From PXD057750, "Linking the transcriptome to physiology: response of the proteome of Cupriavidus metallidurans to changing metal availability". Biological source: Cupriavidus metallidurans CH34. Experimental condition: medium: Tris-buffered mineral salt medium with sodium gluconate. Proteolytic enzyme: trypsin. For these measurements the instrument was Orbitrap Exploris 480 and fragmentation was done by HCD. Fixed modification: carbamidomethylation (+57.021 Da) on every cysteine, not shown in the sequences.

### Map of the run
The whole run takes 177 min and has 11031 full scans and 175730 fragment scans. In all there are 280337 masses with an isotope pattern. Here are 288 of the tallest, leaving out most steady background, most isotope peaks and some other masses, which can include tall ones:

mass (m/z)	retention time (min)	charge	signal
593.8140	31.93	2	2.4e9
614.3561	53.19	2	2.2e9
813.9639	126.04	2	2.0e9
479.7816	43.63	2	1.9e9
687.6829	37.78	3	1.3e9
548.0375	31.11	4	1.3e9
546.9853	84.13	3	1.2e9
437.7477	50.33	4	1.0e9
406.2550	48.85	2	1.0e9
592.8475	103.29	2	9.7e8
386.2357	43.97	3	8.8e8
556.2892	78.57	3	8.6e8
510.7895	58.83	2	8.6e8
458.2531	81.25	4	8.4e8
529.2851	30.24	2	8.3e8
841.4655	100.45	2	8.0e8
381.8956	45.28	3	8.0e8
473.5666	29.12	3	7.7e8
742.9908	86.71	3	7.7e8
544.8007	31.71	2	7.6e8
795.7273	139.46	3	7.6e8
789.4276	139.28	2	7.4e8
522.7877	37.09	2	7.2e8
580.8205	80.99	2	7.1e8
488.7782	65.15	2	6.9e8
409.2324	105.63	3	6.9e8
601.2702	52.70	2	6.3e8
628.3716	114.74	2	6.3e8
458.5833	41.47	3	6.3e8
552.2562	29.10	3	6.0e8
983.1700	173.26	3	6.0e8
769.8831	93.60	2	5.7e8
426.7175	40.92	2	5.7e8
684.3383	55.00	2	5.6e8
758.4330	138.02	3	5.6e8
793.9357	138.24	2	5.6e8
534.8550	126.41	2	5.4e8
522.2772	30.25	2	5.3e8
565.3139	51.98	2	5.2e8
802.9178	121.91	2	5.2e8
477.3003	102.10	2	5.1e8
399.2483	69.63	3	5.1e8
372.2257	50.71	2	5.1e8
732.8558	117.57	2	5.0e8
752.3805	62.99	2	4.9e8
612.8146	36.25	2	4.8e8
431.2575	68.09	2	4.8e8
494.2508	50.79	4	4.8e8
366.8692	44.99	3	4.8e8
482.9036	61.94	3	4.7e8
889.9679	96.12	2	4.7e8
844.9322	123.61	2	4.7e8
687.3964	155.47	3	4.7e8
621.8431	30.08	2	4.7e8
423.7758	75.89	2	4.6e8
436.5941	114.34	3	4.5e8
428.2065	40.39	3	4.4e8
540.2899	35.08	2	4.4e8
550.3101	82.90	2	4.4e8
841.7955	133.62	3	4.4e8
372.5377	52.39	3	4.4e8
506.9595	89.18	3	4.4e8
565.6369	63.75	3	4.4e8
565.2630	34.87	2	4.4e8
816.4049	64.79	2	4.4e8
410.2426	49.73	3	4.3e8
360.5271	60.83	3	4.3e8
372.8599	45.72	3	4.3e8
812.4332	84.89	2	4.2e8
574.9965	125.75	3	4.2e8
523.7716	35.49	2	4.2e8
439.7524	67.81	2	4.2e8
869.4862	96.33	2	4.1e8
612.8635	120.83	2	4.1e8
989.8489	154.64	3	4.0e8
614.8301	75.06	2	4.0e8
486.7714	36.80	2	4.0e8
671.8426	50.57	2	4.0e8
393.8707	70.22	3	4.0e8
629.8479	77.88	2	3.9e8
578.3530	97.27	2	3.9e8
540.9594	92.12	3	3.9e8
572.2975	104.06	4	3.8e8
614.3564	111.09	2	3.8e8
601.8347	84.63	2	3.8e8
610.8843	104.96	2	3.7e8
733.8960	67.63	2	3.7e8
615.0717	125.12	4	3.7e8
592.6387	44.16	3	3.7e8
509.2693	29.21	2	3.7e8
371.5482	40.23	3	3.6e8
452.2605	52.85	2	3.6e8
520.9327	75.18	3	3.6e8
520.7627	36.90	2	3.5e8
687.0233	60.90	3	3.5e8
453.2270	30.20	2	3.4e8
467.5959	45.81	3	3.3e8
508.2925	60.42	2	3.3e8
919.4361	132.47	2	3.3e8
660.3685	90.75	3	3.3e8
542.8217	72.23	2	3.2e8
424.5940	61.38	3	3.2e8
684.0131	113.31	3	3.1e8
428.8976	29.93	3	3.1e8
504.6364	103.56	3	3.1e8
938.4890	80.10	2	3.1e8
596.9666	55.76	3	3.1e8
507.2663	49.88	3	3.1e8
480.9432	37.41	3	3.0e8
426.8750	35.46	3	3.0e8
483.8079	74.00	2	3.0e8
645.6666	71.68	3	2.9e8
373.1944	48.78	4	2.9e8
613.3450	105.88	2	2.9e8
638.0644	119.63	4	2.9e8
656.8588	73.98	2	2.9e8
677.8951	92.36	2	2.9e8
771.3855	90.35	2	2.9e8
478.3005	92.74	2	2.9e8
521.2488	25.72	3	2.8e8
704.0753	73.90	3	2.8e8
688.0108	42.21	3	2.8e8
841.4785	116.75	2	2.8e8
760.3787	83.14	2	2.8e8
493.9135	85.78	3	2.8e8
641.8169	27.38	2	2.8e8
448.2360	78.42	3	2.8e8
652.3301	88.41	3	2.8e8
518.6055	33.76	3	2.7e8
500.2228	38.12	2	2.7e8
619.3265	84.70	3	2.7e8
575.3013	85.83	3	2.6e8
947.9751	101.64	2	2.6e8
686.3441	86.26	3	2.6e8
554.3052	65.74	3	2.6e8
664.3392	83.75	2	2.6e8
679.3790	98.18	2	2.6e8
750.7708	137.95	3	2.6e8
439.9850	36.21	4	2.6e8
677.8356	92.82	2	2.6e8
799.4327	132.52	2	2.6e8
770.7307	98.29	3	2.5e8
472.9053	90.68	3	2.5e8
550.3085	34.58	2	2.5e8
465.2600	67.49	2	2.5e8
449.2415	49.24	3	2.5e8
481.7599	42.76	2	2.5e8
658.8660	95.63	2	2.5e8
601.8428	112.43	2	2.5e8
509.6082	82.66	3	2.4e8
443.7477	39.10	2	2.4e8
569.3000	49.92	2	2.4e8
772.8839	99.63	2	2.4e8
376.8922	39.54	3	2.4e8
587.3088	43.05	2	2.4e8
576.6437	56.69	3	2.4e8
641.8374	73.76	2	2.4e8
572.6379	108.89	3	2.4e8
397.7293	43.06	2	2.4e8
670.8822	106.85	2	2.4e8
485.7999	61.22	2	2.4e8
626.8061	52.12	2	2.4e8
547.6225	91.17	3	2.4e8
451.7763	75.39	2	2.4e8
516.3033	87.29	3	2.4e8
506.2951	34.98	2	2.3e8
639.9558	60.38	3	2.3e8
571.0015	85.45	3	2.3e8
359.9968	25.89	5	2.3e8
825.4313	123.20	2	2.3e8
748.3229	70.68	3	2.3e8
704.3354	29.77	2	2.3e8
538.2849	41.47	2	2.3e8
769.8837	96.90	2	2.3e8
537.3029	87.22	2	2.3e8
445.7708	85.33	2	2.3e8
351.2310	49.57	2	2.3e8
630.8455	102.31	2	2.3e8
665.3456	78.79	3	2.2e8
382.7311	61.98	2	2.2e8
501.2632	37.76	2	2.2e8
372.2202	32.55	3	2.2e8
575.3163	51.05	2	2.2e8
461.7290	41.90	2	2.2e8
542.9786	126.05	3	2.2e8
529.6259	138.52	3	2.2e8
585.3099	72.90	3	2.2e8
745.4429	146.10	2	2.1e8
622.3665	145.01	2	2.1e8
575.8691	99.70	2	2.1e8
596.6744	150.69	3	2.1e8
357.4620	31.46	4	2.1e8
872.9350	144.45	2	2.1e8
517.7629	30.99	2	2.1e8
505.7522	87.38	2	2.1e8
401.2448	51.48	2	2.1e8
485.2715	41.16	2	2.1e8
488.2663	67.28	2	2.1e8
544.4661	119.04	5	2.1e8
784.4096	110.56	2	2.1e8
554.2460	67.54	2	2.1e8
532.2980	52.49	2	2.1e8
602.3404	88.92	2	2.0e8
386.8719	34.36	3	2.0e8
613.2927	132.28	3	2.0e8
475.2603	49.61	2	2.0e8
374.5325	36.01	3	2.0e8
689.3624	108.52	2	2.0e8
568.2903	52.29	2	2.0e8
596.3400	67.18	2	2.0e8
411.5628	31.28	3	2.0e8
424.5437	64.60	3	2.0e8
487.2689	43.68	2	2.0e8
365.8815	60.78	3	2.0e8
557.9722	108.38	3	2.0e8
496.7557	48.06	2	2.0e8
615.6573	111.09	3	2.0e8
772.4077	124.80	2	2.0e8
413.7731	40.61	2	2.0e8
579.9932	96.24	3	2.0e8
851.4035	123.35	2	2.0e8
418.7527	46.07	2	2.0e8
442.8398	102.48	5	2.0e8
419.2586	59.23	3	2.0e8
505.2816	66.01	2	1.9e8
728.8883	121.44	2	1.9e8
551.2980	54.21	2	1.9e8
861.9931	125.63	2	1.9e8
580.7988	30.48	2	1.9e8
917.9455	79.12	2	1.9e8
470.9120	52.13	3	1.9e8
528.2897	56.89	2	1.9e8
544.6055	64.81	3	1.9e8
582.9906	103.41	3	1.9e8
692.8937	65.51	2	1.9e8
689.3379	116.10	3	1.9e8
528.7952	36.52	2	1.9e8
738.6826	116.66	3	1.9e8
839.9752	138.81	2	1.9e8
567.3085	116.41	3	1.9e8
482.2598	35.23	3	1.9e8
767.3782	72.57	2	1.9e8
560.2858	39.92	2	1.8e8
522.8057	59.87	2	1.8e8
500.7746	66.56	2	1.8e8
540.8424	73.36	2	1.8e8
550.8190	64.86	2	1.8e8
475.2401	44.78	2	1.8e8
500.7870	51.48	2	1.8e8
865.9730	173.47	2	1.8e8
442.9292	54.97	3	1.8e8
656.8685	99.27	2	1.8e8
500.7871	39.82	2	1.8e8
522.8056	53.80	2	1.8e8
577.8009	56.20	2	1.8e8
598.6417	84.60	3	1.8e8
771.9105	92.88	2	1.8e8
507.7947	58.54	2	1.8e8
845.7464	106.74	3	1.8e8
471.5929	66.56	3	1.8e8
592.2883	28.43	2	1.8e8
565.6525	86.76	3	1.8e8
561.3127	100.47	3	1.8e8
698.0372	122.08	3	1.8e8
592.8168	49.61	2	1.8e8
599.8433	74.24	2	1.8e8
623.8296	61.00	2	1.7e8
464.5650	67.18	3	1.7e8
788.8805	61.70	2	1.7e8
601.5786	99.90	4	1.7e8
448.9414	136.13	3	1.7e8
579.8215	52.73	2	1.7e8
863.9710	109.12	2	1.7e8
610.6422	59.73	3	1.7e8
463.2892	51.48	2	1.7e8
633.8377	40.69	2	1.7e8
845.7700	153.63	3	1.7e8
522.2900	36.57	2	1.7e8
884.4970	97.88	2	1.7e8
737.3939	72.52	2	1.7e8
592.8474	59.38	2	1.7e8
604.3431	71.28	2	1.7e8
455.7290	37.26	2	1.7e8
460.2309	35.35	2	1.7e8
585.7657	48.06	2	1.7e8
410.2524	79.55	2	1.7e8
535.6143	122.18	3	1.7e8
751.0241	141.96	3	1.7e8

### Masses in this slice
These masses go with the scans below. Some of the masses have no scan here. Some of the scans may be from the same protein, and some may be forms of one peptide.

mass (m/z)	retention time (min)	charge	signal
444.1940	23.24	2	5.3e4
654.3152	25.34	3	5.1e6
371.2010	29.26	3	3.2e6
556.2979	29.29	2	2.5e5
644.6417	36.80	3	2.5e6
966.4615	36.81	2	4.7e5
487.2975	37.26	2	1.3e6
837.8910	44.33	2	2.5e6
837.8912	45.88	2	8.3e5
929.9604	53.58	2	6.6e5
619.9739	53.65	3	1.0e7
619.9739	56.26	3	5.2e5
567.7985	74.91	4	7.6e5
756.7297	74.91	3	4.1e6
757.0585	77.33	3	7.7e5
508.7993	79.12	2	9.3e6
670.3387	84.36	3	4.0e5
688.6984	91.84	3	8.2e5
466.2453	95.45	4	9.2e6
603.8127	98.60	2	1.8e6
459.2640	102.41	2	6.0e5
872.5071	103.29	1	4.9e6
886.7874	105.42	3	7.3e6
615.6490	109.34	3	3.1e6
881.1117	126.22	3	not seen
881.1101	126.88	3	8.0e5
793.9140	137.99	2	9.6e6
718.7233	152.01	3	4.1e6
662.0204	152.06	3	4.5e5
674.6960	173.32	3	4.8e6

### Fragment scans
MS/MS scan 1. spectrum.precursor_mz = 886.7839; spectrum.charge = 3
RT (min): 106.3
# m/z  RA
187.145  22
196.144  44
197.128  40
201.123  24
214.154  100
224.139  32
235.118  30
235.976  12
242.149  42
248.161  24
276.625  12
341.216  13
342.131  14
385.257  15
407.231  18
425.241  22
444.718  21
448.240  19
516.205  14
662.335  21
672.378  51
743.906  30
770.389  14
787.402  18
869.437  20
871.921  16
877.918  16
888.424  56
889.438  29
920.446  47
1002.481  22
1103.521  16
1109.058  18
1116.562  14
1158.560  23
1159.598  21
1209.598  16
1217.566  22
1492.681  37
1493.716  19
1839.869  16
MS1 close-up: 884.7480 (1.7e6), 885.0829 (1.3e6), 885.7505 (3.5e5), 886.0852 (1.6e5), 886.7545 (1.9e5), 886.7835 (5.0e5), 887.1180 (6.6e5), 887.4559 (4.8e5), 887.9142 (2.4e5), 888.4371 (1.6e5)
What each peak is: 248.161 -> y2 +TK | 448.240 -> y4 +EA | 662.335 -> y6 +DV | 888.424 -> y8 +PE | 444.718 -> y8 2+ | 1002.481 -> y9 +N | 1158.560 -> y11 +GV | 1492.681 -> y14 +GNY | 871.921 -> y16 2+ +HI | 1839.869 -> y17 +P | 920.446 -> y17 2+ | 1109.058 -> y20 2+ +LTY | 242.149 -> b2 +QI | 341.216 -> b3 +V | 224.139 -> b2-H2O | 425.241 -> b4-NH3 | 770.389 -> b14-H2O 2+ | 214.154 -> a2 | 201.123 -> internal VT | 235.118 -> internal PH | 342.131 -> internal PED
Interpretation: QIVTLTYPHIGNYGVNPEDVEATK (secure, 99%)

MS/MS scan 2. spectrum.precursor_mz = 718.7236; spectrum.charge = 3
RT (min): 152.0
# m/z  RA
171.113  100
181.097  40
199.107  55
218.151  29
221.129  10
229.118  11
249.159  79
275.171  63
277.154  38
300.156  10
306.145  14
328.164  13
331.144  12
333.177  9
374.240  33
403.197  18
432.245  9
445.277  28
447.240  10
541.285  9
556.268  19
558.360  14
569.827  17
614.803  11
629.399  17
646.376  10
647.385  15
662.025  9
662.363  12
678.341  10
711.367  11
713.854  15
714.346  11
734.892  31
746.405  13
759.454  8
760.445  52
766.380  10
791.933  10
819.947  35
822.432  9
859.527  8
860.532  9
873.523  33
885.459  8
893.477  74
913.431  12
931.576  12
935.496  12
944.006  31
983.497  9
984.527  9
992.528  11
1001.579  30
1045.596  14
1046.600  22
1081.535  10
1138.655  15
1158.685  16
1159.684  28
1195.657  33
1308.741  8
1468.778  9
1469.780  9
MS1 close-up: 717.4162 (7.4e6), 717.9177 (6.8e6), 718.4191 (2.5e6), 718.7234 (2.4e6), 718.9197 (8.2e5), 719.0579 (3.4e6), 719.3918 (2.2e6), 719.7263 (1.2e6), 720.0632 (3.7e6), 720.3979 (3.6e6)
What each peak is: 218.151 -> y2 +AK | 275.171 -> y3 +G | 374.240 -> y4 +V | 445.277 -> y5 +A | 558.360 -> y6 +L | 629.399 -> y7 +A | 760.445 -> y8 +M | 873.523 -> y9 +I | 1001.579 -> y10 +Q | 1138.655 -> y11 +H | 569.827 -> y11 2+ | 1195.657 -> y12 +G | 1308.741 -> y13 +L | 1468.778 -> y14 +C | 734.892 -> y14 2+ | 819.947 -> y16 2+ +GI | 893.477 -> y17 2+ +F | 944.006 -> y18 2+ +T | 992.528 -> y19 2+ +P | 662.025 -> y19 3+ | 171.113 -> b2 +GI | 935.496 -> y18-NH3 2+ | 181.097 -> internal PT-H2O | 199.107 -> internal PT | 306.145 -> internal TFG | 331.144 -> internal GIC | 403.197 -> internal PTFG | 662.363 -> y19 3+ isotope | 1469.780 -> y14 isotope
Interpretation: GIPTFGICLGHQIMALAVGAK (secure, 99%)

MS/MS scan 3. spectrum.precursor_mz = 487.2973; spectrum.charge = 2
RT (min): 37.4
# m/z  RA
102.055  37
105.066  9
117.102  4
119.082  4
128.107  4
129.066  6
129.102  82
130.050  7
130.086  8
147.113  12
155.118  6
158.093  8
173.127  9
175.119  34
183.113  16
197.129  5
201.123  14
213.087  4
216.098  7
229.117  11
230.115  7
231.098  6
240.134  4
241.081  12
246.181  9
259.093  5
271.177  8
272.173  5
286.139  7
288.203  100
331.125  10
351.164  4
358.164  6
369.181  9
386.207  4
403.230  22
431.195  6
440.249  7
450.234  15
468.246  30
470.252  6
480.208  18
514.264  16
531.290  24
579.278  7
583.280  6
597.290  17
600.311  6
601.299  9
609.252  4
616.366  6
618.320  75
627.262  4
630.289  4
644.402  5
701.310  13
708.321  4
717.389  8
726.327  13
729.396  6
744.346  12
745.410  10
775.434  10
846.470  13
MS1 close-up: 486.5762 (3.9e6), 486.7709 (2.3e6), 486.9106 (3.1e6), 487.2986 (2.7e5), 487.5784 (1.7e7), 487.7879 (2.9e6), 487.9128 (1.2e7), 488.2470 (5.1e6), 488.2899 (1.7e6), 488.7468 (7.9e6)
What each peak is: nothing assigned
Interpretation: not identified

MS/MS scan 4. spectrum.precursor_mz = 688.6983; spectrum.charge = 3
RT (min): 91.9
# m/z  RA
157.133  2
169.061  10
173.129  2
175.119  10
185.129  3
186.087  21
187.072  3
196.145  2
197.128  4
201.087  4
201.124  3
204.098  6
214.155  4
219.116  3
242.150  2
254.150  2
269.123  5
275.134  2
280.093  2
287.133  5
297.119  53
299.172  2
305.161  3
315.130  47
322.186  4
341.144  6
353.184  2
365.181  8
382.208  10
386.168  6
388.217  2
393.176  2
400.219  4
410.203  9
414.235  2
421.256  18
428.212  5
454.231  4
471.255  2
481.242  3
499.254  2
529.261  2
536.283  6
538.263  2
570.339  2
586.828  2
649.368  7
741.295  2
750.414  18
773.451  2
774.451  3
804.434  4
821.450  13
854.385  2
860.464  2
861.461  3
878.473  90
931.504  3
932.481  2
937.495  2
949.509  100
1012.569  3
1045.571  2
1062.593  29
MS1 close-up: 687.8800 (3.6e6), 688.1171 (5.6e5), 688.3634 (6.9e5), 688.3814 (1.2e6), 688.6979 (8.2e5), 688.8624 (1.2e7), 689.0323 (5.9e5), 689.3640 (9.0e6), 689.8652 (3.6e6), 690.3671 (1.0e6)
What each peak is: 175.119 -> y1 +R | 322.186 -> y2 +F | 421.256 -> y3 +V | 878.473 -> y8 | 949.509 -> y9 +A | 1062.593 -> y10 +L | 305.161 -> y2-NH3 | 860.464 -> y8-H2O | 931.504 -> y9-H2O | 932.481 -> y9-NH3 | 1045.571 -> y10-NH3 | 157.133 -> internal AI-CO | 173.129 -> internal TV-CO | 185.129 -> internal AI | 187.072 -> internal AD | 201.124 -> internal TV
Interpretation: [Acetyl]-M[Oxidation]LPSFPSAILALADGTVFR (probable, 90%)

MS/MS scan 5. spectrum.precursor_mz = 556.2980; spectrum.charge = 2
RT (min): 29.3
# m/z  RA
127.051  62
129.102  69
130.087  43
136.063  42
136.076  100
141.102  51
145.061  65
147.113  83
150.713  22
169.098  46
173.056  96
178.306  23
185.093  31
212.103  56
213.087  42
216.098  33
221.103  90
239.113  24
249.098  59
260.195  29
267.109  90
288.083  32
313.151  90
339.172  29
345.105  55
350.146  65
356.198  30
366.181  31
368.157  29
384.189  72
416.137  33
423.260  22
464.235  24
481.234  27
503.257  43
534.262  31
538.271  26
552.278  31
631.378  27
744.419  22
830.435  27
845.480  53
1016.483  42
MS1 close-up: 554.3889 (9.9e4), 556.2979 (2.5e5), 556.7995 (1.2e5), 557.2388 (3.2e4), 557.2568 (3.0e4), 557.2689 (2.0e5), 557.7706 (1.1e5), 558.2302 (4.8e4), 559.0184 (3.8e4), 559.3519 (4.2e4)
What each peak is: 147.113 -> y1 +K | 260.195 -> y2 +L | 423.260 -> y3 +Y | 845.480 -> y7 | 267.109 -> b2 +EH | 368.157 -> b3 +T | 481.234 -> b4 +L | 552.278 -> b5 +A | 129.102 -> y1-H2O | 130.087 -> y1-NH3 | 249.098 -> b2-H2O | 350.146 -> b3-H2O | 534.262 -> b5-H2O | 239.113 -> a2 | 136.076 -> immonium Y
Interpretation: EHTLAHYLK (secure, 99%)

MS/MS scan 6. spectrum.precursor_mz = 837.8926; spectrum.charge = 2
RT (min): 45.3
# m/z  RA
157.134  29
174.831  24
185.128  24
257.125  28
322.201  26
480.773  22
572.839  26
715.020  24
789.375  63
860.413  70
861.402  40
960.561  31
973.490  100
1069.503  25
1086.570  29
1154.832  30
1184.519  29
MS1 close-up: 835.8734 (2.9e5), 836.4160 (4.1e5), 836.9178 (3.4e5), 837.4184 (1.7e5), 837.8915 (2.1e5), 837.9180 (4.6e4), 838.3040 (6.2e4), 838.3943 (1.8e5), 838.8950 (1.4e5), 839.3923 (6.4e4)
What each peak is: 789.375 -> y7 | 860.413 -> y8 +A | 973.490 -> y9 +L | 1086.570 -> y10 +I | 257.125 -> b3 +GAQ | 157.134 -> internal LA-CO | 185.128 -> internal LA
Interpretation: GAQN[Deamidated]GCILAGEDNVQK (probable, 90%)

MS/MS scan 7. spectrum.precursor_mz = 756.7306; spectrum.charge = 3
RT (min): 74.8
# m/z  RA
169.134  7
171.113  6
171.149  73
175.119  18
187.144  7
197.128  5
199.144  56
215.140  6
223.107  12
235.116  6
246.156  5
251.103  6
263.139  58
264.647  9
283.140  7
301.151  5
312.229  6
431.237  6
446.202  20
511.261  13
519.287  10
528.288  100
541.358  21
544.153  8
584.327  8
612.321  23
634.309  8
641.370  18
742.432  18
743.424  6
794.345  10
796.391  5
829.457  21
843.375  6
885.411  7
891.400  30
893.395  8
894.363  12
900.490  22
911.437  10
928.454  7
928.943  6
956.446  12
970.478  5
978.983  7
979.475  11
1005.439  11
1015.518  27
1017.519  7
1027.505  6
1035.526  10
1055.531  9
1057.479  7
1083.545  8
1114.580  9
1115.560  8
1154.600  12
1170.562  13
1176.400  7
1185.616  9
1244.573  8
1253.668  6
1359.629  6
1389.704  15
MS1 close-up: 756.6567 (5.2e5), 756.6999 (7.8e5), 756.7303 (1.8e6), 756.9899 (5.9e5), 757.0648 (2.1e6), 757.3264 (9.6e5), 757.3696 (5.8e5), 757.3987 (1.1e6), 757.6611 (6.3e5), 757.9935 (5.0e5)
What each peak is: 175.119 -> y1 +R | 246.156 -> y2 +A | 431.237 -> y4 +AN | 528.288 -> y5 +P | 264.647 -> y5 2+ | 641.370 -> y6 +L | 742.432 -> y7 +T | 829.457 -> y8 +S | 900.490 -> y9 +A | 1015.518 -> y10 +D | 1114.580 -> y11 +V | 1185.616 -> y12 +A | 1389.704 -> y14 +GF | 928.454 -> y18 2+ | 978.983 -> y19 2+ +T | 1035.526 -> y20 2+ +I | 199.144 -> b2 +VV | 312.229 -> b3 +I | 1083.545 -> b10 | 1154.600 -> b11 +A | 1253.668 -> b12 +V | 511.261 -> y5-NH3 | 970.478 -> y19-NH3 2+ | 171.149 -> a2 | 171.113 -> internal AV | 187.144 -> internal IT-CO | 197.128 -> internal IT-H2O | 215.140 -> internal IT | 283.140 -> internal PAN
Interpretation: VVITSQNHGFAVDASTLPANAR (secure, 99%)

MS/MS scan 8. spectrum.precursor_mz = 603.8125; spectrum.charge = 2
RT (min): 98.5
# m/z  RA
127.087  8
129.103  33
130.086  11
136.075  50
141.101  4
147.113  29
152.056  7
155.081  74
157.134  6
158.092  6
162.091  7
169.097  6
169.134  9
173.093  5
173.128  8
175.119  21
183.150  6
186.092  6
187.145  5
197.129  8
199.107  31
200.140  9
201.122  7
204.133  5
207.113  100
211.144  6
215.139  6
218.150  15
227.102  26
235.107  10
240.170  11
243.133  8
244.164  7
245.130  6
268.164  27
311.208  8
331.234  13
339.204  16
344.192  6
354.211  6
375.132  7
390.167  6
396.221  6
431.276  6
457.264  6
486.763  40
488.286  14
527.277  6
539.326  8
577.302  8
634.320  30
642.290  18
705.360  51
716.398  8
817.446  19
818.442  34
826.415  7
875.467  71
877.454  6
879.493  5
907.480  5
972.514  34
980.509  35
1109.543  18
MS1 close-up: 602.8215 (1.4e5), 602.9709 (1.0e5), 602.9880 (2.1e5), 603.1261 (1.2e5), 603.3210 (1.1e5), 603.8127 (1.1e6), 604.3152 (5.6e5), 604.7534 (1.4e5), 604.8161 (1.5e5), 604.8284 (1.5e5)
What each peak is: 147.113 -> y1 +K | 218.150 -> y2 +A | 331.234 -> y3 +L | 577.302 -> y5 +MD | 634.320 -> y6 +G | 705.360 -> y7 +A | 818.442 -> y8 +L | 875.467 -> y9 +G | 972.514 -> y10 +P | 486.763 -> y10 2+ | 235.107 -> b2 +SF | 129.103 -> y1-H2O | 130.086 -> y1-NH3 | 200.140 -> y2-H2O | 201.122 -> y2-NH3 | 207.113 -> a2 | 127.087 -> internal PG-CO | 155.081 -> internal PG | 245.130 -> internal FP | 268.164 -> internal PGL | 339.204 -> internal PGLA | 375.132 -> internal AGMD | 396.221 -> internal PGLAG
Interpretation: SFPGLAGMDLAK (secure, 99%)

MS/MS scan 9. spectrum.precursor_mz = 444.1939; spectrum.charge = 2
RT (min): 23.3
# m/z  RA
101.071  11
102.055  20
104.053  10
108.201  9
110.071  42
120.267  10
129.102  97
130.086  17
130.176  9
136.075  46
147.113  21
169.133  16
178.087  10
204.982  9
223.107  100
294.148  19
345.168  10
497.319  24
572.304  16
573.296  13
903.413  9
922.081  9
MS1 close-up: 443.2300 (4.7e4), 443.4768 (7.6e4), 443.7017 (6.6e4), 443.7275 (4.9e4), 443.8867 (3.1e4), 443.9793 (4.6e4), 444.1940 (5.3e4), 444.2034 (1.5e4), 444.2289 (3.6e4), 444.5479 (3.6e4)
What each peak is: nothing assigned
Interpretation: unassigned

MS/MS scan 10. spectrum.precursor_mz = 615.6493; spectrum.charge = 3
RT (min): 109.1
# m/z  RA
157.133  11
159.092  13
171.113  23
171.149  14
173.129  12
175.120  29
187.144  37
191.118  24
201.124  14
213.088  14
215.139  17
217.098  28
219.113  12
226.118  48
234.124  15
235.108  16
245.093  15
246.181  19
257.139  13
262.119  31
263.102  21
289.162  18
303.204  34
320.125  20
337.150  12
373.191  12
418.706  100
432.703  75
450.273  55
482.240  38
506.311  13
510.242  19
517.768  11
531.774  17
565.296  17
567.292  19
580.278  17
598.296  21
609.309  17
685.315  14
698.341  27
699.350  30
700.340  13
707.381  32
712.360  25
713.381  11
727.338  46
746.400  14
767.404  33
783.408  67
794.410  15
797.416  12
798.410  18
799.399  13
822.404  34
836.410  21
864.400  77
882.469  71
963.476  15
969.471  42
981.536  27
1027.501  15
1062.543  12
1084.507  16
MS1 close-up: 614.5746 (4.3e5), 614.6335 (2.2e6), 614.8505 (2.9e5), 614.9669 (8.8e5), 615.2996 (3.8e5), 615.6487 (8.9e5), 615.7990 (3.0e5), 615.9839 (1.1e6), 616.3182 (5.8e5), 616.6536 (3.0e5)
What each peak is: 246.181 -> y2 +VK | 303.204 -> y3 +G | 450.273 -> y4 +F | 565.296 -> y5 +D | 712.360 -> y6 +F | 783.408 -> y7 +A | 882.469 -> y8 +V | 981.536 -> y9 +V | 580.278 -> b5 | 727.338 -> b6 +F | 864.400 -> b7 +H | 432.703 -> b7 2+ | 963.476 -> b8 +V | 482.240 -> b8 2+ | 1062.543 -> b9 +V | 531.774 -> b9 2+ | 567.292 -> b10 2+ +A | 698.341 -> b12 2+ +FD | 337.150 -> b3-H2O | 699.350 -> a6 | 836.410 -> a7 | 171.113 -> internal VA | 191.118 -> internal AF-CO | 219.113 -> internal AF | 226.118 -> internal PQ | 235.108 -> internal FD-CO | 263.102 -> internal FD | 320.125 -> internal DFG | 373.191 -> internal PQF
Interpretation: [Gln->pyro-Glu]-QDKPQFHVVAFDFGVK (secure, 99%)

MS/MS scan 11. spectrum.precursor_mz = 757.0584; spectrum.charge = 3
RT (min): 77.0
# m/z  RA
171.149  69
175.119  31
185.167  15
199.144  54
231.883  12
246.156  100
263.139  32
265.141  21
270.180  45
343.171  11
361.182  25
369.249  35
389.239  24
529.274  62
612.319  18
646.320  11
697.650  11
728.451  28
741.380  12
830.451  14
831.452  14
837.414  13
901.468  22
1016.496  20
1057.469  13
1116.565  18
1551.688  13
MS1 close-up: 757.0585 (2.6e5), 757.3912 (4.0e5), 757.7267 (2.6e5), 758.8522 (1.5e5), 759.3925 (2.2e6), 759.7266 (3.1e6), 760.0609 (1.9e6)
Relative to scan 7, the neutral mass is about 0.98 Da heavier. The peaks in common include scan 7's b2, y1 and y2. Shifted by that mass, divided by the ion's charge: that scan's y5 to 529.274, y5 2+ to 265.141, y8 to 830.451, y9 to 901.468, y10 to 1016.496.
What each peak is: 175.119 -> y1 +R | 246.156 -> y2 +A | 361.182 -> y3 +N[Deamidated] | 529.274 -> y5 +PA | 265.141 -> y5 2+ | 830.451 -> y8 +STL | 901.468 -> y9 +A | 1016.496 -> y10 +D | 199.144 -> b2 +VV | 343.171 -> y3-H2O | 171.149 -> a2 | 831.452 -> y8 isotope
Interpretation: VVITSQNHGFAVDASTLPAN[Deamidated]AR (probable, 90%)

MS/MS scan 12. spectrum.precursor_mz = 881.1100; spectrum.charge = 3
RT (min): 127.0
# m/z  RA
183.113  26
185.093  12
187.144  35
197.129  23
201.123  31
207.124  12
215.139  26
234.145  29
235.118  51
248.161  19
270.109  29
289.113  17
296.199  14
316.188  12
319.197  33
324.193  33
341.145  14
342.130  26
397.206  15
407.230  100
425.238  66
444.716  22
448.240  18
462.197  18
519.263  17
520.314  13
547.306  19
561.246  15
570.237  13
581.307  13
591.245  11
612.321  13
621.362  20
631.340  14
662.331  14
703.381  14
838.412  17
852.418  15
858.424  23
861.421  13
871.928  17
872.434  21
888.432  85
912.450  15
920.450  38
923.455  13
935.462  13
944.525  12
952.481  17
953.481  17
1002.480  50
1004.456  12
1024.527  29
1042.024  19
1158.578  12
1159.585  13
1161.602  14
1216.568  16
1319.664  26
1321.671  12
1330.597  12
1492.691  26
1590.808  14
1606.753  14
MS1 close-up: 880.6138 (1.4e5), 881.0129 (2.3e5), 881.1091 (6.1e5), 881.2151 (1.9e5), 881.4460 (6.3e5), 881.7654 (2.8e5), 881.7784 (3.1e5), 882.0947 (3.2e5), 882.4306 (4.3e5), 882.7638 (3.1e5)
Against scan 1, this peptide measures about 17.02 Da lighter. Shared peaks include that scan's y6, y8, y8 2+, y9, y11, y14, y16 2+ and y17 2+. Shifted by that mass: scan 1's b3 to 324.193.
What each peak is: 248.161 -> y2 +TK | 319.197 -> y3 +A | 448.240 -> y4 +E | 547.306 -> y5 +V | 662.331 -> y6 +D | 888.432 -> y8 +PE | 444.716 -> y8 2+ | 1002.480 -> y9 +N | 1158.578 -> y11 +GV | 1492.691 -> y14 +GNY | 871.928 -> y16 2+ +HI | 920.450 -> y17 2+ +P | 1159.585 -> y21 2+ | 324.193 -> b3 +[Gln->pyro-Glu]-QIV | 425.238 -> b4 +T | 407.230 -> b4-H2O | 520.314 -> b5-H2O | 621.362 -> b6-H2O | 197.129 -> a2 | 296.199 -> a3 | 183.113 -> internal VT-H2O | 187.144 -> internal TL-CO | 201.123 -> internal VT | 207.124 -> internal PH-CO | 215.139 -> internal TL | 235.118 -> internal PH | 316.188 -> internal TLT | 341.145 -> internal NPE | 342.130 -> internal PED | 570.237 -> internal PEDVE | 872.434 -> y16 2+ isotope
Interpretation: [Gln->pyro-Glu]-QIVTLTYPHIGNYGVNPEDVEATK (secure, 99%)

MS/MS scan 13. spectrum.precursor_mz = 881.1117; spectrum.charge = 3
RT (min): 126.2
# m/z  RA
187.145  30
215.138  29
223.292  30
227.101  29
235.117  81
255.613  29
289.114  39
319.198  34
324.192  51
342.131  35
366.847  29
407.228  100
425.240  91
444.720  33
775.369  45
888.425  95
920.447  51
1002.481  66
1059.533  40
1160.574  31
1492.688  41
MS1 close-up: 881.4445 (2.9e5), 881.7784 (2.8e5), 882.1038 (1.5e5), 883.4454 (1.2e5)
Same precursor as scan 12. Recurring here: that scan's b3, b4, y3, y8, y8 2+, y9, y14 and y17 2+.
What each peak is: 319.198 -> y3 +ATK | 888.425 -> y8 | 444.720 -> y8 2+ | 1002.481 -> y9 +N | 1492.688 -> y14 | 920.447 -> y17 2+ +PHI | 324.192 -> b3 +[Gln->pyro-Glu]-QIV | 425.240 -> b4 +T | 407.228 -> b4-H2O | 187.145 -> internal TL-CO | 215.138 -> internal TL | 227.101 -> internal PE | 235.117 -> internal PH | 342.131 -> internal PED
Interpretation: [Gln->pyro-Glu]-QIVTLTYPHIGNYGVNPEDVEATK (probable, 90%)

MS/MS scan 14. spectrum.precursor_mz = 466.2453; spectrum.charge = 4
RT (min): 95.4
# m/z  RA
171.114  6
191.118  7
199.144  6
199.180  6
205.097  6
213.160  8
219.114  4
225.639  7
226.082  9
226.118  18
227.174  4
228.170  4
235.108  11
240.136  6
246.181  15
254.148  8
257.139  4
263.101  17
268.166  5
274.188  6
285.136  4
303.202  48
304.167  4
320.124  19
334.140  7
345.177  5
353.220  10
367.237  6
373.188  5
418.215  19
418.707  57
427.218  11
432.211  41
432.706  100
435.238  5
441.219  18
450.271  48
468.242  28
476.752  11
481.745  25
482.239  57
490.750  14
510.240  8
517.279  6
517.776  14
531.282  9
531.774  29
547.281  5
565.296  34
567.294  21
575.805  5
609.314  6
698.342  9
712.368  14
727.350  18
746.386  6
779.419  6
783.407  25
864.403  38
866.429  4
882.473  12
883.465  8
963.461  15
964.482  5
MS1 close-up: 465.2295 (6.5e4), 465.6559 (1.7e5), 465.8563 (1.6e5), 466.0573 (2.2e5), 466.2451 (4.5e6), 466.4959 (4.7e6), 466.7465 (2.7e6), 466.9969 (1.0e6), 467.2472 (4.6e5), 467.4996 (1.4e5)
Compared with scan 10, the neutral mass is about 17.03 Da heavier. Shared peaks include scan 10's y2, y3, y4, y5, y6, y7 and y8. Shifted by that mass, divided by the ion's charge: scan 10's b7 2+ to 441.219, b8 2+ to 490.750, b10 2+ to 575.805.
What each peak is: 246.181 -> y2 +VK | 303.202 -> y3 +G | 450.271 -> y4 +F | 225.639 -> y4 2+ | 565.296 -> y5 +D | 712.368 -> y6 +F | 783.407 -> y7 +A | 882.473 -> y8 +V | 441.219 -> b7 2+ | 490.750 -> b8 2+ +V | 575.805 -> b10 2+ +VA | 228.170 -> y2-H2O | 226.082 -> b2-H2O | 226.118 -> b4-H2O 2+ | 864.403 -> b7-NH3 | 432.211 -> b7-H2O 2+ | 432.706 -> b7-NH3 2+ | 963.461 -> b8-NH3 | 481.745 -> b8-H2O 2+ | 482.239 -> b8-NH3 2+ | 531.282 -> b9-H2O 2+ | 531.774 -> b9-NH3 2+ | 567.294 -> b10-NH3 2+ | 698.342 -> b12-NH3 2+ | 171.114 -> internal VA | 191.118 -> internal AF-CO | 199.144 -> internal VV | 205.097 -> internal FG | 219.114 -> internal AF | 235.108 -> internal FD-CO | 257.139 -> internal FH-CO | 263.101 -> internal FD | 285.136 -> internal FH | 304.167 -> internal FGV | 320.124 -> internal DFG | 334.140 -> internal AFD | 373.188 -> internal PQF | 609.314 -> internal PQFHV
Interpretation: QDKPQFHVVAFDFGVK (secure, 99%)

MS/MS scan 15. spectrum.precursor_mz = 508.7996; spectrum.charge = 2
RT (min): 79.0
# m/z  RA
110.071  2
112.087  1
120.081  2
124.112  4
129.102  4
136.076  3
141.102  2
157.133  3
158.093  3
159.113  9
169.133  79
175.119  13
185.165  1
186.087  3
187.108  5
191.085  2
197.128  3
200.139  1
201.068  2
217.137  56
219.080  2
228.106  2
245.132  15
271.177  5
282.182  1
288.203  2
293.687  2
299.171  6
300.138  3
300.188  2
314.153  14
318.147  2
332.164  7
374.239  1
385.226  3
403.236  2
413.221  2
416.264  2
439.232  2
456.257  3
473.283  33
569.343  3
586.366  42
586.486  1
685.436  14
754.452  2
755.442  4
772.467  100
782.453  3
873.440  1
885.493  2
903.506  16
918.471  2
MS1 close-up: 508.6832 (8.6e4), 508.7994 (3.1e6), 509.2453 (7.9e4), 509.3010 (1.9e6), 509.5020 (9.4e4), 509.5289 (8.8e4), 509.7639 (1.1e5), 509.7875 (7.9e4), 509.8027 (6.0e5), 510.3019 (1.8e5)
What each peak is: 175.119 -> y1 +R | 288.203 -> y2 +L | 416.264 -> y3 +Q | 473.283 -> y4 +G | 586.366 -> y5 +I | 293.687 -> y5 2+ | 685.436 -> y6 +V | 772.467 -> y7 +S | 903.506 -> y8 +M | 245.132 -> b2 +LM | 332.164 -> b3 +S | 158.093 -> y1-NH3 | 271.177 -> y2-NH3 | 456.257 -> y4-NH3 | 569.343 -> y5-NH3 | 754.452 -> y7-H2O | 755.442 -> y7-NH3 | 885.493 -> y8-H2O | 314.153 -> b3-H2O | 413.221 -> b4-H2O | 217.137 -> a2 | 159.113 -> internal SV-CO | 186.087 -> internal GQ | 187.108 -> internal SV | 191.085 -> internal MS-CO | 201.068 -> internal MS-H2O | 219.080 -> internal MS | 299.171 -> internal IGQ | 300.138 -> internal MSV-H2O | 318.147 -> internal MSV | 112.087 -> immonium R-NH3
Interpretation: LMSVIGQLR (secure, 99%)

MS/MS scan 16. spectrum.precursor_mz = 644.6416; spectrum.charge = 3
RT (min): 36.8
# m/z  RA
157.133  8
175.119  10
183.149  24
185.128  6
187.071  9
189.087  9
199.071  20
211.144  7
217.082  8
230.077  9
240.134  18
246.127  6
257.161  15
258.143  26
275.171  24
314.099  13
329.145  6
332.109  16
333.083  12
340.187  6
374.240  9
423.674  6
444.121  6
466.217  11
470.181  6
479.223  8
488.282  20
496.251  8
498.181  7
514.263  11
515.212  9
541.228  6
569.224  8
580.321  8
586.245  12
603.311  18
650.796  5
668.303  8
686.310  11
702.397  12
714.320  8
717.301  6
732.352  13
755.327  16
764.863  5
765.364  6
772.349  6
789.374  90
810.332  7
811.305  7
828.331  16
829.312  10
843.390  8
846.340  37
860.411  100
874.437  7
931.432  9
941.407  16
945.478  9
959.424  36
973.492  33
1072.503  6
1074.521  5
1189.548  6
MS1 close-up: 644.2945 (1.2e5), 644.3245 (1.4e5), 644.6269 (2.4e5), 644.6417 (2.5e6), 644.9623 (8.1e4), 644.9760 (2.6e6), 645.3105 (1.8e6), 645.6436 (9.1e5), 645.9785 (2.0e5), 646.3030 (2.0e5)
Relative to scan 6, this peptide measures about 257.13 Da heavier. Recurring here: scan 6's y7, y8 and y9. Moved by the same mass: scan 6's b3 to 514.263 (b5 here).
What each peak is: 275.171 -> y2 +QK | 374.240 -> y3 +V | 488.282 -> y4 +N | 603.311 -> y5 +D | 732.352 -> y6 +E | 789.374 -> y7 +G | 860.411 -> y8 +A | 973.492 -> y9 +L | 258.143 -> b2 +EK | 514.263 -> b5 +GAQ | 686.310 -> b7 +N[Deamidated]G | 846.340 -> b8 +C | 423.674 -> b8 2+ | 959.424 -> b9 +I | 1072.503 -> b10 +L | 257.161 -> y2-H2O | 772.349 -> y7-NH3 | 843.390 -> y8-NH3 | 764.863 -> y14-H2O 2+ | 240.134 -> b2-H2O | 496.251 -> b5-H2O | 668.303 -> b7-H2O | 828.331 -> b8-H2O | 829.312 -> b8-NH3 | 941.407 -> b9-H2O | 931.432 -> a9 | 157.133 -> internal LA-CO | 185.128 -> internal LA | 187.071 -> internal GE | 230.077 -> internal DN | 329.145 -> internal DNV | 333.083 -> internal N[Deamidated]GC | 765.364 -> y14-H2O 2+ isotope
Interpretation: EKGAQN[Deamidated]GCILAGEDNVQK (probable, 95%)

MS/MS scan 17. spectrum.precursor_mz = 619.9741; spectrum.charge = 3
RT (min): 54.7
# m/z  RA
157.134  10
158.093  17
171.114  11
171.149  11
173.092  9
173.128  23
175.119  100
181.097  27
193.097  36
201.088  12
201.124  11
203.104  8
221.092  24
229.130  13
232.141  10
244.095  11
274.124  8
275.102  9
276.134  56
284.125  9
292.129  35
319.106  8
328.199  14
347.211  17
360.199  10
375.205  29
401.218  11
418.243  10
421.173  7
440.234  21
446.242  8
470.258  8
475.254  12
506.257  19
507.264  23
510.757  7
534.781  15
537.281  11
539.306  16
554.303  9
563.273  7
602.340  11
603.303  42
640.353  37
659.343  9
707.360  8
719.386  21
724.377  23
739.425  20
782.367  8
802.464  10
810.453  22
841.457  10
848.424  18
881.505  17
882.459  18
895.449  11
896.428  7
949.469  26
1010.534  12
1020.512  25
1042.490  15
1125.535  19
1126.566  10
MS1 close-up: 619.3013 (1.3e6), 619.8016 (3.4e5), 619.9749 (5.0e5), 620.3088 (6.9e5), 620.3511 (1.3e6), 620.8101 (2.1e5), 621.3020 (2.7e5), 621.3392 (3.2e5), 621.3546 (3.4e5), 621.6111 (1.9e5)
What each peak is: 175.119 -> y1 +R | 232.141 -> y2 +G | 440.234 -> y4 +AH | 539.306 -> y5 +V | 640.353 -> y6 +T | 739.425 -> y7 +V | 810.453 -> y8 +A | 881.505 -> y9 +A | 1010.534 -> y10 +E | 719.386 -> y14 2+ | 292.129 -> b2 +YQ | 421.173 -> b3 +E | 158.093 -> y1-NH3 | 274.124 -> b2-H2O | 275.102 -> b2-NH3
Interpretation: YQEALQDEAAVTVAHGR (secure, 99%)

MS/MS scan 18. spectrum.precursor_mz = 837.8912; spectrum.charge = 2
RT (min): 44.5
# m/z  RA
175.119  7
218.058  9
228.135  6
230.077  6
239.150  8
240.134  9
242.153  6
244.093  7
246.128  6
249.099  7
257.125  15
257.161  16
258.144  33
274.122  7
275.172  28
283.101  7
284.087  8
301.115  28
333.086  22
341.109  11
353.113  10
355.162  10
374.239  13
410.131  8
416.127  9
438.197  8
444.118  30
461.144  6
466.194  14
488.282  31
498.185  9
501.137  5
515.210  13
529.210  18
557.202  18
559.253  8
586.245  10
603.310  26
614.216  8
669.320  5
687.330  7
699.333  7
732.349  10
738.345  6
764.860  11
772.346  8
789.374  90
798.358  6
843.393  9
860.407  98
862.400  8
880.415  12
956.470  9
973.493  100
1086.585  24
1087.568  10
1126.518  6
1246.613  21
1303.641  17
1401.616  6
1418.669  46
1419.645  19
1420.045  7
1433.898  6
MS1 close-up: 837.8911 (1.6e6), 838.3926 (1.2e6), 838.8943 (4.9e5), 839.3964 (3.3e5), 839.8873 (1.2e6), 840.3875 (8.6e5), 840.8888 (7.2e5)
Same precursor as scan 6. The peaks in common include that scan's b3, y7, y8, y9 and y10.
What each peak is: 275.172 -> y2 +QK | 374.239 -> y3 +V | 488.282 -> y4 +N | 603.310 -> y5 +D | 732.349 -> y6 +E | 789.374 -> y7 +G | 860.407 -> y8 +A | 973.493 -> y9 +L | 1086.585 -> y10 +I | 1246.613 -> y11 +C | 1303.641 -> y12 +G | 1418.669 -> y13 +N[Deamidated] | 257.125 -> b3 +GAQ | 257.161 -> y2-H2O | 258.144 -> y2-NH3 | 772.346 -> y7-NH3 | 843.393 -> y8-NH3 | 956.470 -> y9-NH3 | 1401.616 -> y13-NH3 | 764.860 -> y14-H2O 2+ | 798.358 -> b8-NH3 | 218.058 -> internal GC | 228.135 -> internal VQ | 230.077 -> internal DN | 244.093 -> internal QN[Deamidated] | 246.128 -> internal CI-CO | 274.122 -> internal CI | 301.115 -> internal QN[Deamidated]G | 333.086 -> internal N[Deamidated]GC | 461.144 -> internal QN[Deamidated]GC
Interpretation: GAQN[Deamidated]GCILAGEDNVQK (probable, 90%)

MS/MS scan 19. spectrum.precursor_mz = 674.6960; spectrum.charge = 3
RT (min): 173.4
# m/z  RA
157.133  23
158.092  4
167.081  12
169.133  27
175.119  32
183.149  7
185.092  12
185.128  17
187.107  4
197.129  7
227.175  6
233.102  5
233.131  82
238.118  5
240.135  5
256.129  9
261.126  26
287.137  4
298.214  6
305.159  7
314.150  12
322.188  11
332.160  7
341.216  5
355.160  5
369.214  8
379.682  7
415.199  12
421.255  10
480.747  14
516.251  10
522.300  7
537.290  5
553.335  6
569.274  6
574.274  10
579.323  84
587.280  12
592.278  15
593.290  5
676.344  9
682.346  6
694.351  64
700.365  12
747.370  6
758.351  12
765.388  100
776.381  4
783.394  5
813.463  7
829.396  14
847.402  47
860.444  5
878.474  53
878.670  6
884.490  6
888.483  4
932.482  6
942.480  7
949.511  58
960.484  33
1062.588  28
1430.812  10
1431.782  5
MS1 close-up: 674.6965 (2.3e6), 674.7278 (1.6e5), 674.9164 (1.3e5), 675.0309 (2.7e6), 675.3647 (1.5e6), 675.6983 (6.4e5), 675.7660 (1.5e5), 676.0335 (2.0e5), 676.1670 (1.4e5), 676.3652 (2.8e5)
Against scan 4, the neutral mass is about 42.01 Da lighter. The peaks in common include scan 4's y1, y2, y3, y8, y9 and y10.
What each peak is: 175.119 -> y1 +R | 322.188 -> y2 +F | 421.255 -> y3 +V | 522.300 -> y4 +T | 579.323 -> y5 +G | 694.351 -> y6 +D | 765.388 -> y7 +A | 878.474 -> y8 +L | 949.511 -> y9 +A | 1062.588 -> y10 +L | 1430.812 -> y14 | 261.126 -> b2 +M[Oxidation]L | 592.278 -> b5 +PSF | 847.402 -> b8 +PSA | 960.484 -> b9 +I | 158.092 -> y1-NH3 | 305.159 -> y2-NH3 | 676.344 -> y6-H2O | 747.370 -> y7-H2O | 932.482 -> y9-NH3 | 197.129 -> b2-CH4SO | 574.274 -> b5-H2O | 758.351 -> b7-H2O | 829.396 -> b8-H2O | 942.480 -> b9-H2O | 233.131 -> a2 | 157.133 -> internal AI-CO | 167.081 -> internal PS-H2O | 185.092 -> internal PS | 185.128 -> internal AI | 227.175 -> internal IL | 238.118 -> internal PSA-H2O | 256.129 -> internal PSA | 298.214 -> internal AIL | 314.150 -> internal PSF-H2O | 332.160 -> internal PSF | 369.214 -> internal PSAI | 553.335 -> internal PSAILA | 587.280 -> internal PSFPSA
Interpretation: M[Oxidation]LPSFPSAILALADGTVFR (secure, 99%)

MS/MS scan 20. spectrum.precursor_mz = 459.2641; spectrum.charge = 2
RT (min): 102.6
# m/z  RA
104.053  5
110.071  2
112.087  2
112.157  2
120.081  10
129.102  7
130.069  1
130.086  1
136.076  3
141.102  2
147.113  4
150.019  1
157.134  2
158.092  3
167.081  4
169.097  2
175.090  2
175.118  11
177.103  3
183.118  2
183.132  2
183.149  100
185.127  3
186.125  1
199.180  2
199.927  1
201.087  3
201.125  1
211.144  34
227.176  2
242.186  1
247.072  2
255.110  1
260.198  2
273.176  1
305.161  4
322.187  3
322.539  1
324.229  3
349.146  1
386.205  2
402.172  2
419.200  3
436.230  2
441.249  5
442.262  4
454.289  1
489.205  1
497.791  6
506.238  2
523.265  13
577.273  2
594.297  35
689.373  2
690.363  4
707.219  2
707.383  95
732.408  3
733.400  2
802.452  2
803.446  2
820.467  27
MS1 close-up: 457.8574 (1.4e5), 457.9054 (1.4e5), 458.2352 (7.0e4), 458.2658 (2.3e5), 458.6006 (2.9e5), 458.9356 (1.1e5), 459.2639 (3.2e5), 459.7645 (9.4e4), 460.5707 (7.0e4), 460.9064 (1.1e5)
What each peak is: 175.118 -> y1 +R | 322.187 -> y2 +F | 436.230 -> y3 +N | 523.265 -> y4 +S | 594.297 -> y5 +A | 707.383 -> y6 +L | 820.467 -> y7 +I | 211.144 -> b2 +PI | 324.229 -> b3 +L | 158.092 -> y1-NH3 | 305.161 -> y2-NH3 | 419.200 -> y3-NH3 | 506.238 -> y4-NH3 | 577.273 -> y5-NH3 | 689.373 -> y6-H2O | 690.363 -> y6-NH3 | 802.452 -> y7-H2O | 803.446 -> y7-NH3 | 183.149 -> a2 | 157.134 -> internal LA-CO | 185.127 -> internal LA | 199.180 -> internal IL-CO | 227.176 -> internal IL | 386.205 -> internal LASN | 112.087 -> immonium R-NH3 | 120.081 -> immonium F
Interpretation: PILASNFR (secure, 99%)

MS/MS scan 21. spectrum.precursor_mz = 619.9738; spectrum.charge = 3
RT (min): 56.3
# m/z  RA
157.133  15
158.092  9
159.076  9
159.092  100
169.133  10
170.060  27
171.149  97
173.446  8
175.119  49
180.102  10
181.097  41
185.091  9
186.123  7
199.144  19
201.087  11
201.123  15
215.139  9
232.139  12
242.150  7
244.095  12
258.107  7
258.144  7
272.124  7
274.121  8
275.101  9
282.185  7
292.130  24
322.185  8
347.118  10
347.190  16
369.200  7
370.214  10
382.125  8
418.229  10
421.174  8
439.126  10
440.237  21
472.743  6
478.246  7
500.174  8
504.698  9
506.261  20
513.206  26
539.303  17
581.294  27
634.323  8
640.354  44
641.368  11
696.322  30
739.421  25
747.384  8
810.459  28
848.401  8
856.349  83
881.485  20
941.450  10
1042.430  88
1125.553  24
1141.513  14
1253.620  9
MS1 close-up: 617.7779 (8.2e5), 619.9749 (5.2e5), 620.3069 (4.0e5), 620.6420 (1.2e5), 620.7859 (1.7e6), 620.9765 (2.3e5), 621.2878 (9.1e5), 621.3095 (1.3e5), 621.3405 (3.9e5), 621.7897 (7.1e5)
The same precursor as scan 17, but 2 min later. Shared peaks include scan 17's b3, y1, y2, y4, y5, y6, y7 and y8.
What each peak is: 175.119 -> y1 +R | 232.139 -> y2 +G | 369.200 -> y3 +H | 440.237 -> y4 +A | 539.303 -> y5 +V | 640.354 -> y6 +T | 739.421 -> y7 +V | 370.214 -> y7 2+ | 810.459 -> y8 +A | 881.485 -> y9 +A | 1125.553 -> y11 +DE | 1253.620 -> y12 +Q | 292.130 -> b2 +YQ | 421.174 -> b3 +E | 158.092 -> y1-NH3 | 274.121 -> b2-H2O | 275.101 -> b2-NH3 | 242.150 -> internal AAV | 272.124 -> internal EAA
Interpretation: YQEALQDEAAVTVAHGR (secure, 99%)
Likely interfering peptide: VVWCDYAAEK (2+, m/z 620.79): 199.144 -> b2 | 347.190 -> y3 | 418.229 -> y4 | 581.294 -> y5 | 696.322 -> y6 | 856.349 -> y7 | 1042.430 -> y8

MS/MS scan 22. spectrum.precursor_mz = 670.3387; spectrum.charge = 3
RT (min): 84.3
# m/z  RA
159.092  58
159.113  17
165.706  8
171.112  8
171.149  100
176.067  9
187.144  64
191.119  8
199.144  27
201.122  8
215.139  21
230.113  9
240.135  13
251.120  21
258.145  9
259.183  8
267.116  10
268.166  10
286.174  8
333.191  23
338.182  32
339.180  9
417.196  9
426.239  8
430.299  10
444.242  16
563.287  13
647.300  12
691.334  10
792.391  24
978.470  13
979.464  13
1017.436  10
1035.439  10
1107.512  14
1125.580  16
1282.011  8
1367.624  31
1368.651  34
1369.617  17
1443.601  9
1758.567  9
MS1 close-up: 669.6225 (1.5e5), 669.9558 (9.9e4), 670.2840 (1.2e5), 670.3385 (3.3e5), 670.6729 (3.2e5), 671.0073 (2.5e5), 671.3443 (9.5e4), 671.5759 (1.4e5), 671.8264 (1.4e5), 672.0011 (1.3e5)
What each peak is: 333.191 -> y2 +WK | 563.287 -> y4 +TE | 691.334 -> y5 +Q | 792.391 -> y6 +T | 978.470 -> y7 +W | 1107.512 -> y8 +E | 1367.624 -> y10 +PY | 199.144 -> b2 +VV | 286.174 -> b3 +S | 268.166 -> b3-H2O | 171.149 -> a2 | 230.113 -> internal TQ | 240.135 -> internal KE-H2O | 258.145 -> internal KE | 444.242 -> internal SVKE | 159.092 -> immonium W
Interpretation: VVSVKEPYEWTQTEWK (secure, 99%)

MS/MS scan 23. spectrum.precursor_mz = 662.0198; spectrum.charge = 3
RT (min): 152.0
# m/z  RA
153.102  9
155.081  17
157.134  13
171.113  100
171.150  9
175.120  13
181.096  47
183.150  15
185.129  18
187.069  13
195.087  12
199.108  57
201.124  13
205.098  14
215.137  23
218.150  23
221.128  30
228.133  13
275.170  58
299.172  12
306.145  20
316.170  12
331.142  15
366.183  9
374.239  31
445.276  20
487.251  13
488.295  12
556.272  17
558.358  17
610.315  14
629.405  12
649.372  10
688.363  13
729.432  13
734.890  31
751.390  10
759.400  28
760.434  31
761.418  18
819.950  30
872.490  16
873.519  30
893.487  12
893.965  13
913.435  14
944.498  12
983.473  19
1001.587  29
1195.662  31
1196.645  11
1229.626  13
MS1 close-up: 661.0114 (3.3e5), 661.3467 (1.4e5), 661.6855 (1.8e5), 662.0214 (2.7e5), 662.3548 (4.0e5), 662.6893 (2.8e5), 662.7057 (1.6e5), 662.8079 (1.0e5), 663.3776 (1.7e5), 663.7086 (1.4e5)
Relative to scan 2, the neutral mass is about 170.11 Da lighter. The peaks in common include that scan's y7, y8, y9, y10, y12, y14 2+, y16 2+ and y17 2+.
What each peak is: 218.150 -> y2 +AK | 275.170 -> y3 +G | 374.239 -> y4 +V | 445.276 -> y5 +A | 558.358 -> y6 +L | 629.405 -> y7 +A | 760.434 -> y8 +M | 873.519 -> y9 +I | 1001.587 -> y10 +Q | 1195.662 -> y12 +GH | 734.890 -> y14 2+ +CL | 819.950 -> y16 2+ +GI | 893.487 -> y17 2+ +F | 199.108 -> b2 +PT | 983.473 -> b9 | 556.272 -> b10 2+ +Q | 201.124 -> y2-NH3 | 181.096 -> b2-H2O | 171.113 -> a2 | 157.134 -> internal AL-CO | 185.129 -> internal AL | 195.087 -> internal GH | 205.098 -> internal FG | 228.133 -> internal AVG | 299.172 -> internal AVGA | 306.145 -> internal TFG | 316.170 -> internal IMA | 331.142 -> internal GIC
Interpretation: PTFGICLGHQIMALAVGAK (secure, 99%)

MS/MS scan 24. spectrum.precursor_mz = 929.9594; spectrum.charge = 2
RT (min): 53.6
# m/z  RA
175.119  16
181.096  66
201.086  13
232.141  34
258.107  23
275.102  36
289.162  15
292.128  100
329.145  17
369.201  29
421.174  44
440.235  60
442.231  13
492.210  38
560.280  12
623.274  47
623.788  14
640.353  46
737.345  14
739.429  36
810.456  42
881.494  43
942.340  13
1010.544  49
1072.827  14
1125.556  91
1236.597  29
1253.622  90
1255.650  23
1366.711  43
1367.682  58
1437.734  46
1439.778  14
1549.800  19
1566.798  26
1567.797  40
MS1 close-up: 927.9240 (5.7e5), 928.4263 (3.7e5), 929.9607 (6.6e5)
What each peak is: 175.119 -> y1 +R | 232.141 -> y2 +G | 369.201 -> y3 +H | 440.235 -> y4 +A | 640.353 -> y6 +TV | 739.429 -> y7 +V | 810.456 -> y8 +A | 881.494 -> y9 +A | 1010.544 -> y10 +E | 1125.556 -> y11 +D | 1253.622 -> y12 +Q | 1366.711 -> y13 +L | 1437.734 -> y14 +A | 1566.798 -> y15 +E | 292.128 -> b2 +YQ | 421.174 -> b3 +E | 492.210 -> b4 +A | 1236.597 -> y12-NH3 | 275.102 -> b2-NH3 | 201.086 -> internal EA | 258.107 -> internal QE | 329.145 -> internal QEA | 442.231 -> internal QEAL | 1567.797 -> y15 isotope
Interpretation: YQEALQDEAAVTVAHGR at M+1 (secure, 99%)

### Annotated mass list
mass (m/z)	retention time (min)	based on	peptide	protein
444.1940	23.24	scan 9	no label	-
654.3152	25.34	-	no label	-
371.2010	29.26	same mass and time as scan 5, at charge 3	EHTLAHYLK	carA
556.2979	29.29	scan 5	EHTLAHYLK	carA
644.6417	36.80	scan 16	EKGAQN[Deamidated]GCILAGEDNVQK	carA
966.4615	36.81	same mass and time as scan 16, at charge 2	EKGAQN[Deamidated]GCILAGEDNVQK	carA
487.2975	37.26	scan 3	no label	-
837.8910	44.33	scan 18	GAQN[Deamidated]GCILAGEDNVQK	carA
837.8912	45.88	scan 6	GAQN[Deamidated]GCILAGEDNVQK	carA
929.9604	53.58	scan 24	YQEALQDEAAVTVAHGR at M+1	Uncharacterized protein (Q1LE43)
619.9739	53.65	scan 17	YQEALQDEAAVTVAHGR	Uncharacterized protein (Q1LE43)
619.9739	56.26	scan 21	YQEALQDEAAVTVAHGR	Uncharacterized protein (Q1LE43)
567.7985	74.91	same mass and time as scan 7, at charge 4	VVITSQNHGFAVDASTLPANAR	carA
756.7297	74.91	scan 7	VVITSQNHGFAVDASTLPANAR	carA
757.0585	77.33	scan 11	VVITSQNHGFAVDASTLPAN[Deamidated]AR	carA
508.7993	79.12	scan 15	LMSVIGQLR	Uncharacterized protein (Q1LE43)
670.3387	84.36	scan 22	VVSVKEPYEWTQTEWK	carA
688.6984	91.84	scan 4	[Acetyl]-M[Oxidation]LPSFPSAILALADGTVFR	carA
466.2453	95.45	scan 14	QDKPQFHVVAFDFGVK	carA
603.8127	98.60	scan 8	SFPGLAGMDLAK	carA
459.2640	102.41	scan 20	PILASNFR	carA
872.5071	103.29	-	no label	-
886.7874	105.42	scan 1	QIVTLTYPHIGNYGVNPEDVEATK	carA
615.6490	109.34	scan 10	[Gln->pyro-Glu]-QDKPQFHVVAFDFGVK	carA
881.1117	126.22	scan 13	[Gln->pyro-Glu]-QIVTLTYPHIGNYGVNPEDVEATK	carA
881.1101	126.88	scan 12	[Gln->pyro-Glu]-QIVTLTYPHIGNYGVNPEDVEATK	carA
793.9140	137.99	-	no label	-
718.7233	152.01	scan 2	GIPTFGICLGHQIMALAVGAK	carA
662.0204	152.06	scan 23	PTFGICLGHQIMALAVGAK	carA
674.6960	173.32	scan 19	M[Oxidation]LPSFPSAILALADGTVFR	carA

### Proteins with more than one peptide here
- Scans 1, 2, 4, 5, 6, 7, 8, 10, 11, 12, 13, 14, 16, 18, 19, 20, 22 and 23: 12 peptides of Carbamoyl phosphate synthase small chain (carA, Q1LLA2). These scans cover residues 1-19, 54-77, 89-96, 98-106, 127-144, 151-178, 186-201, 261-281 and 304-325 of its 382 residues.
- Scans 15, 17, 21 and 24: 2 peptides of Uncharacterized protein (Rmet_4721, Q1LE43). These scans cover residues 113-138 of its 141 residues.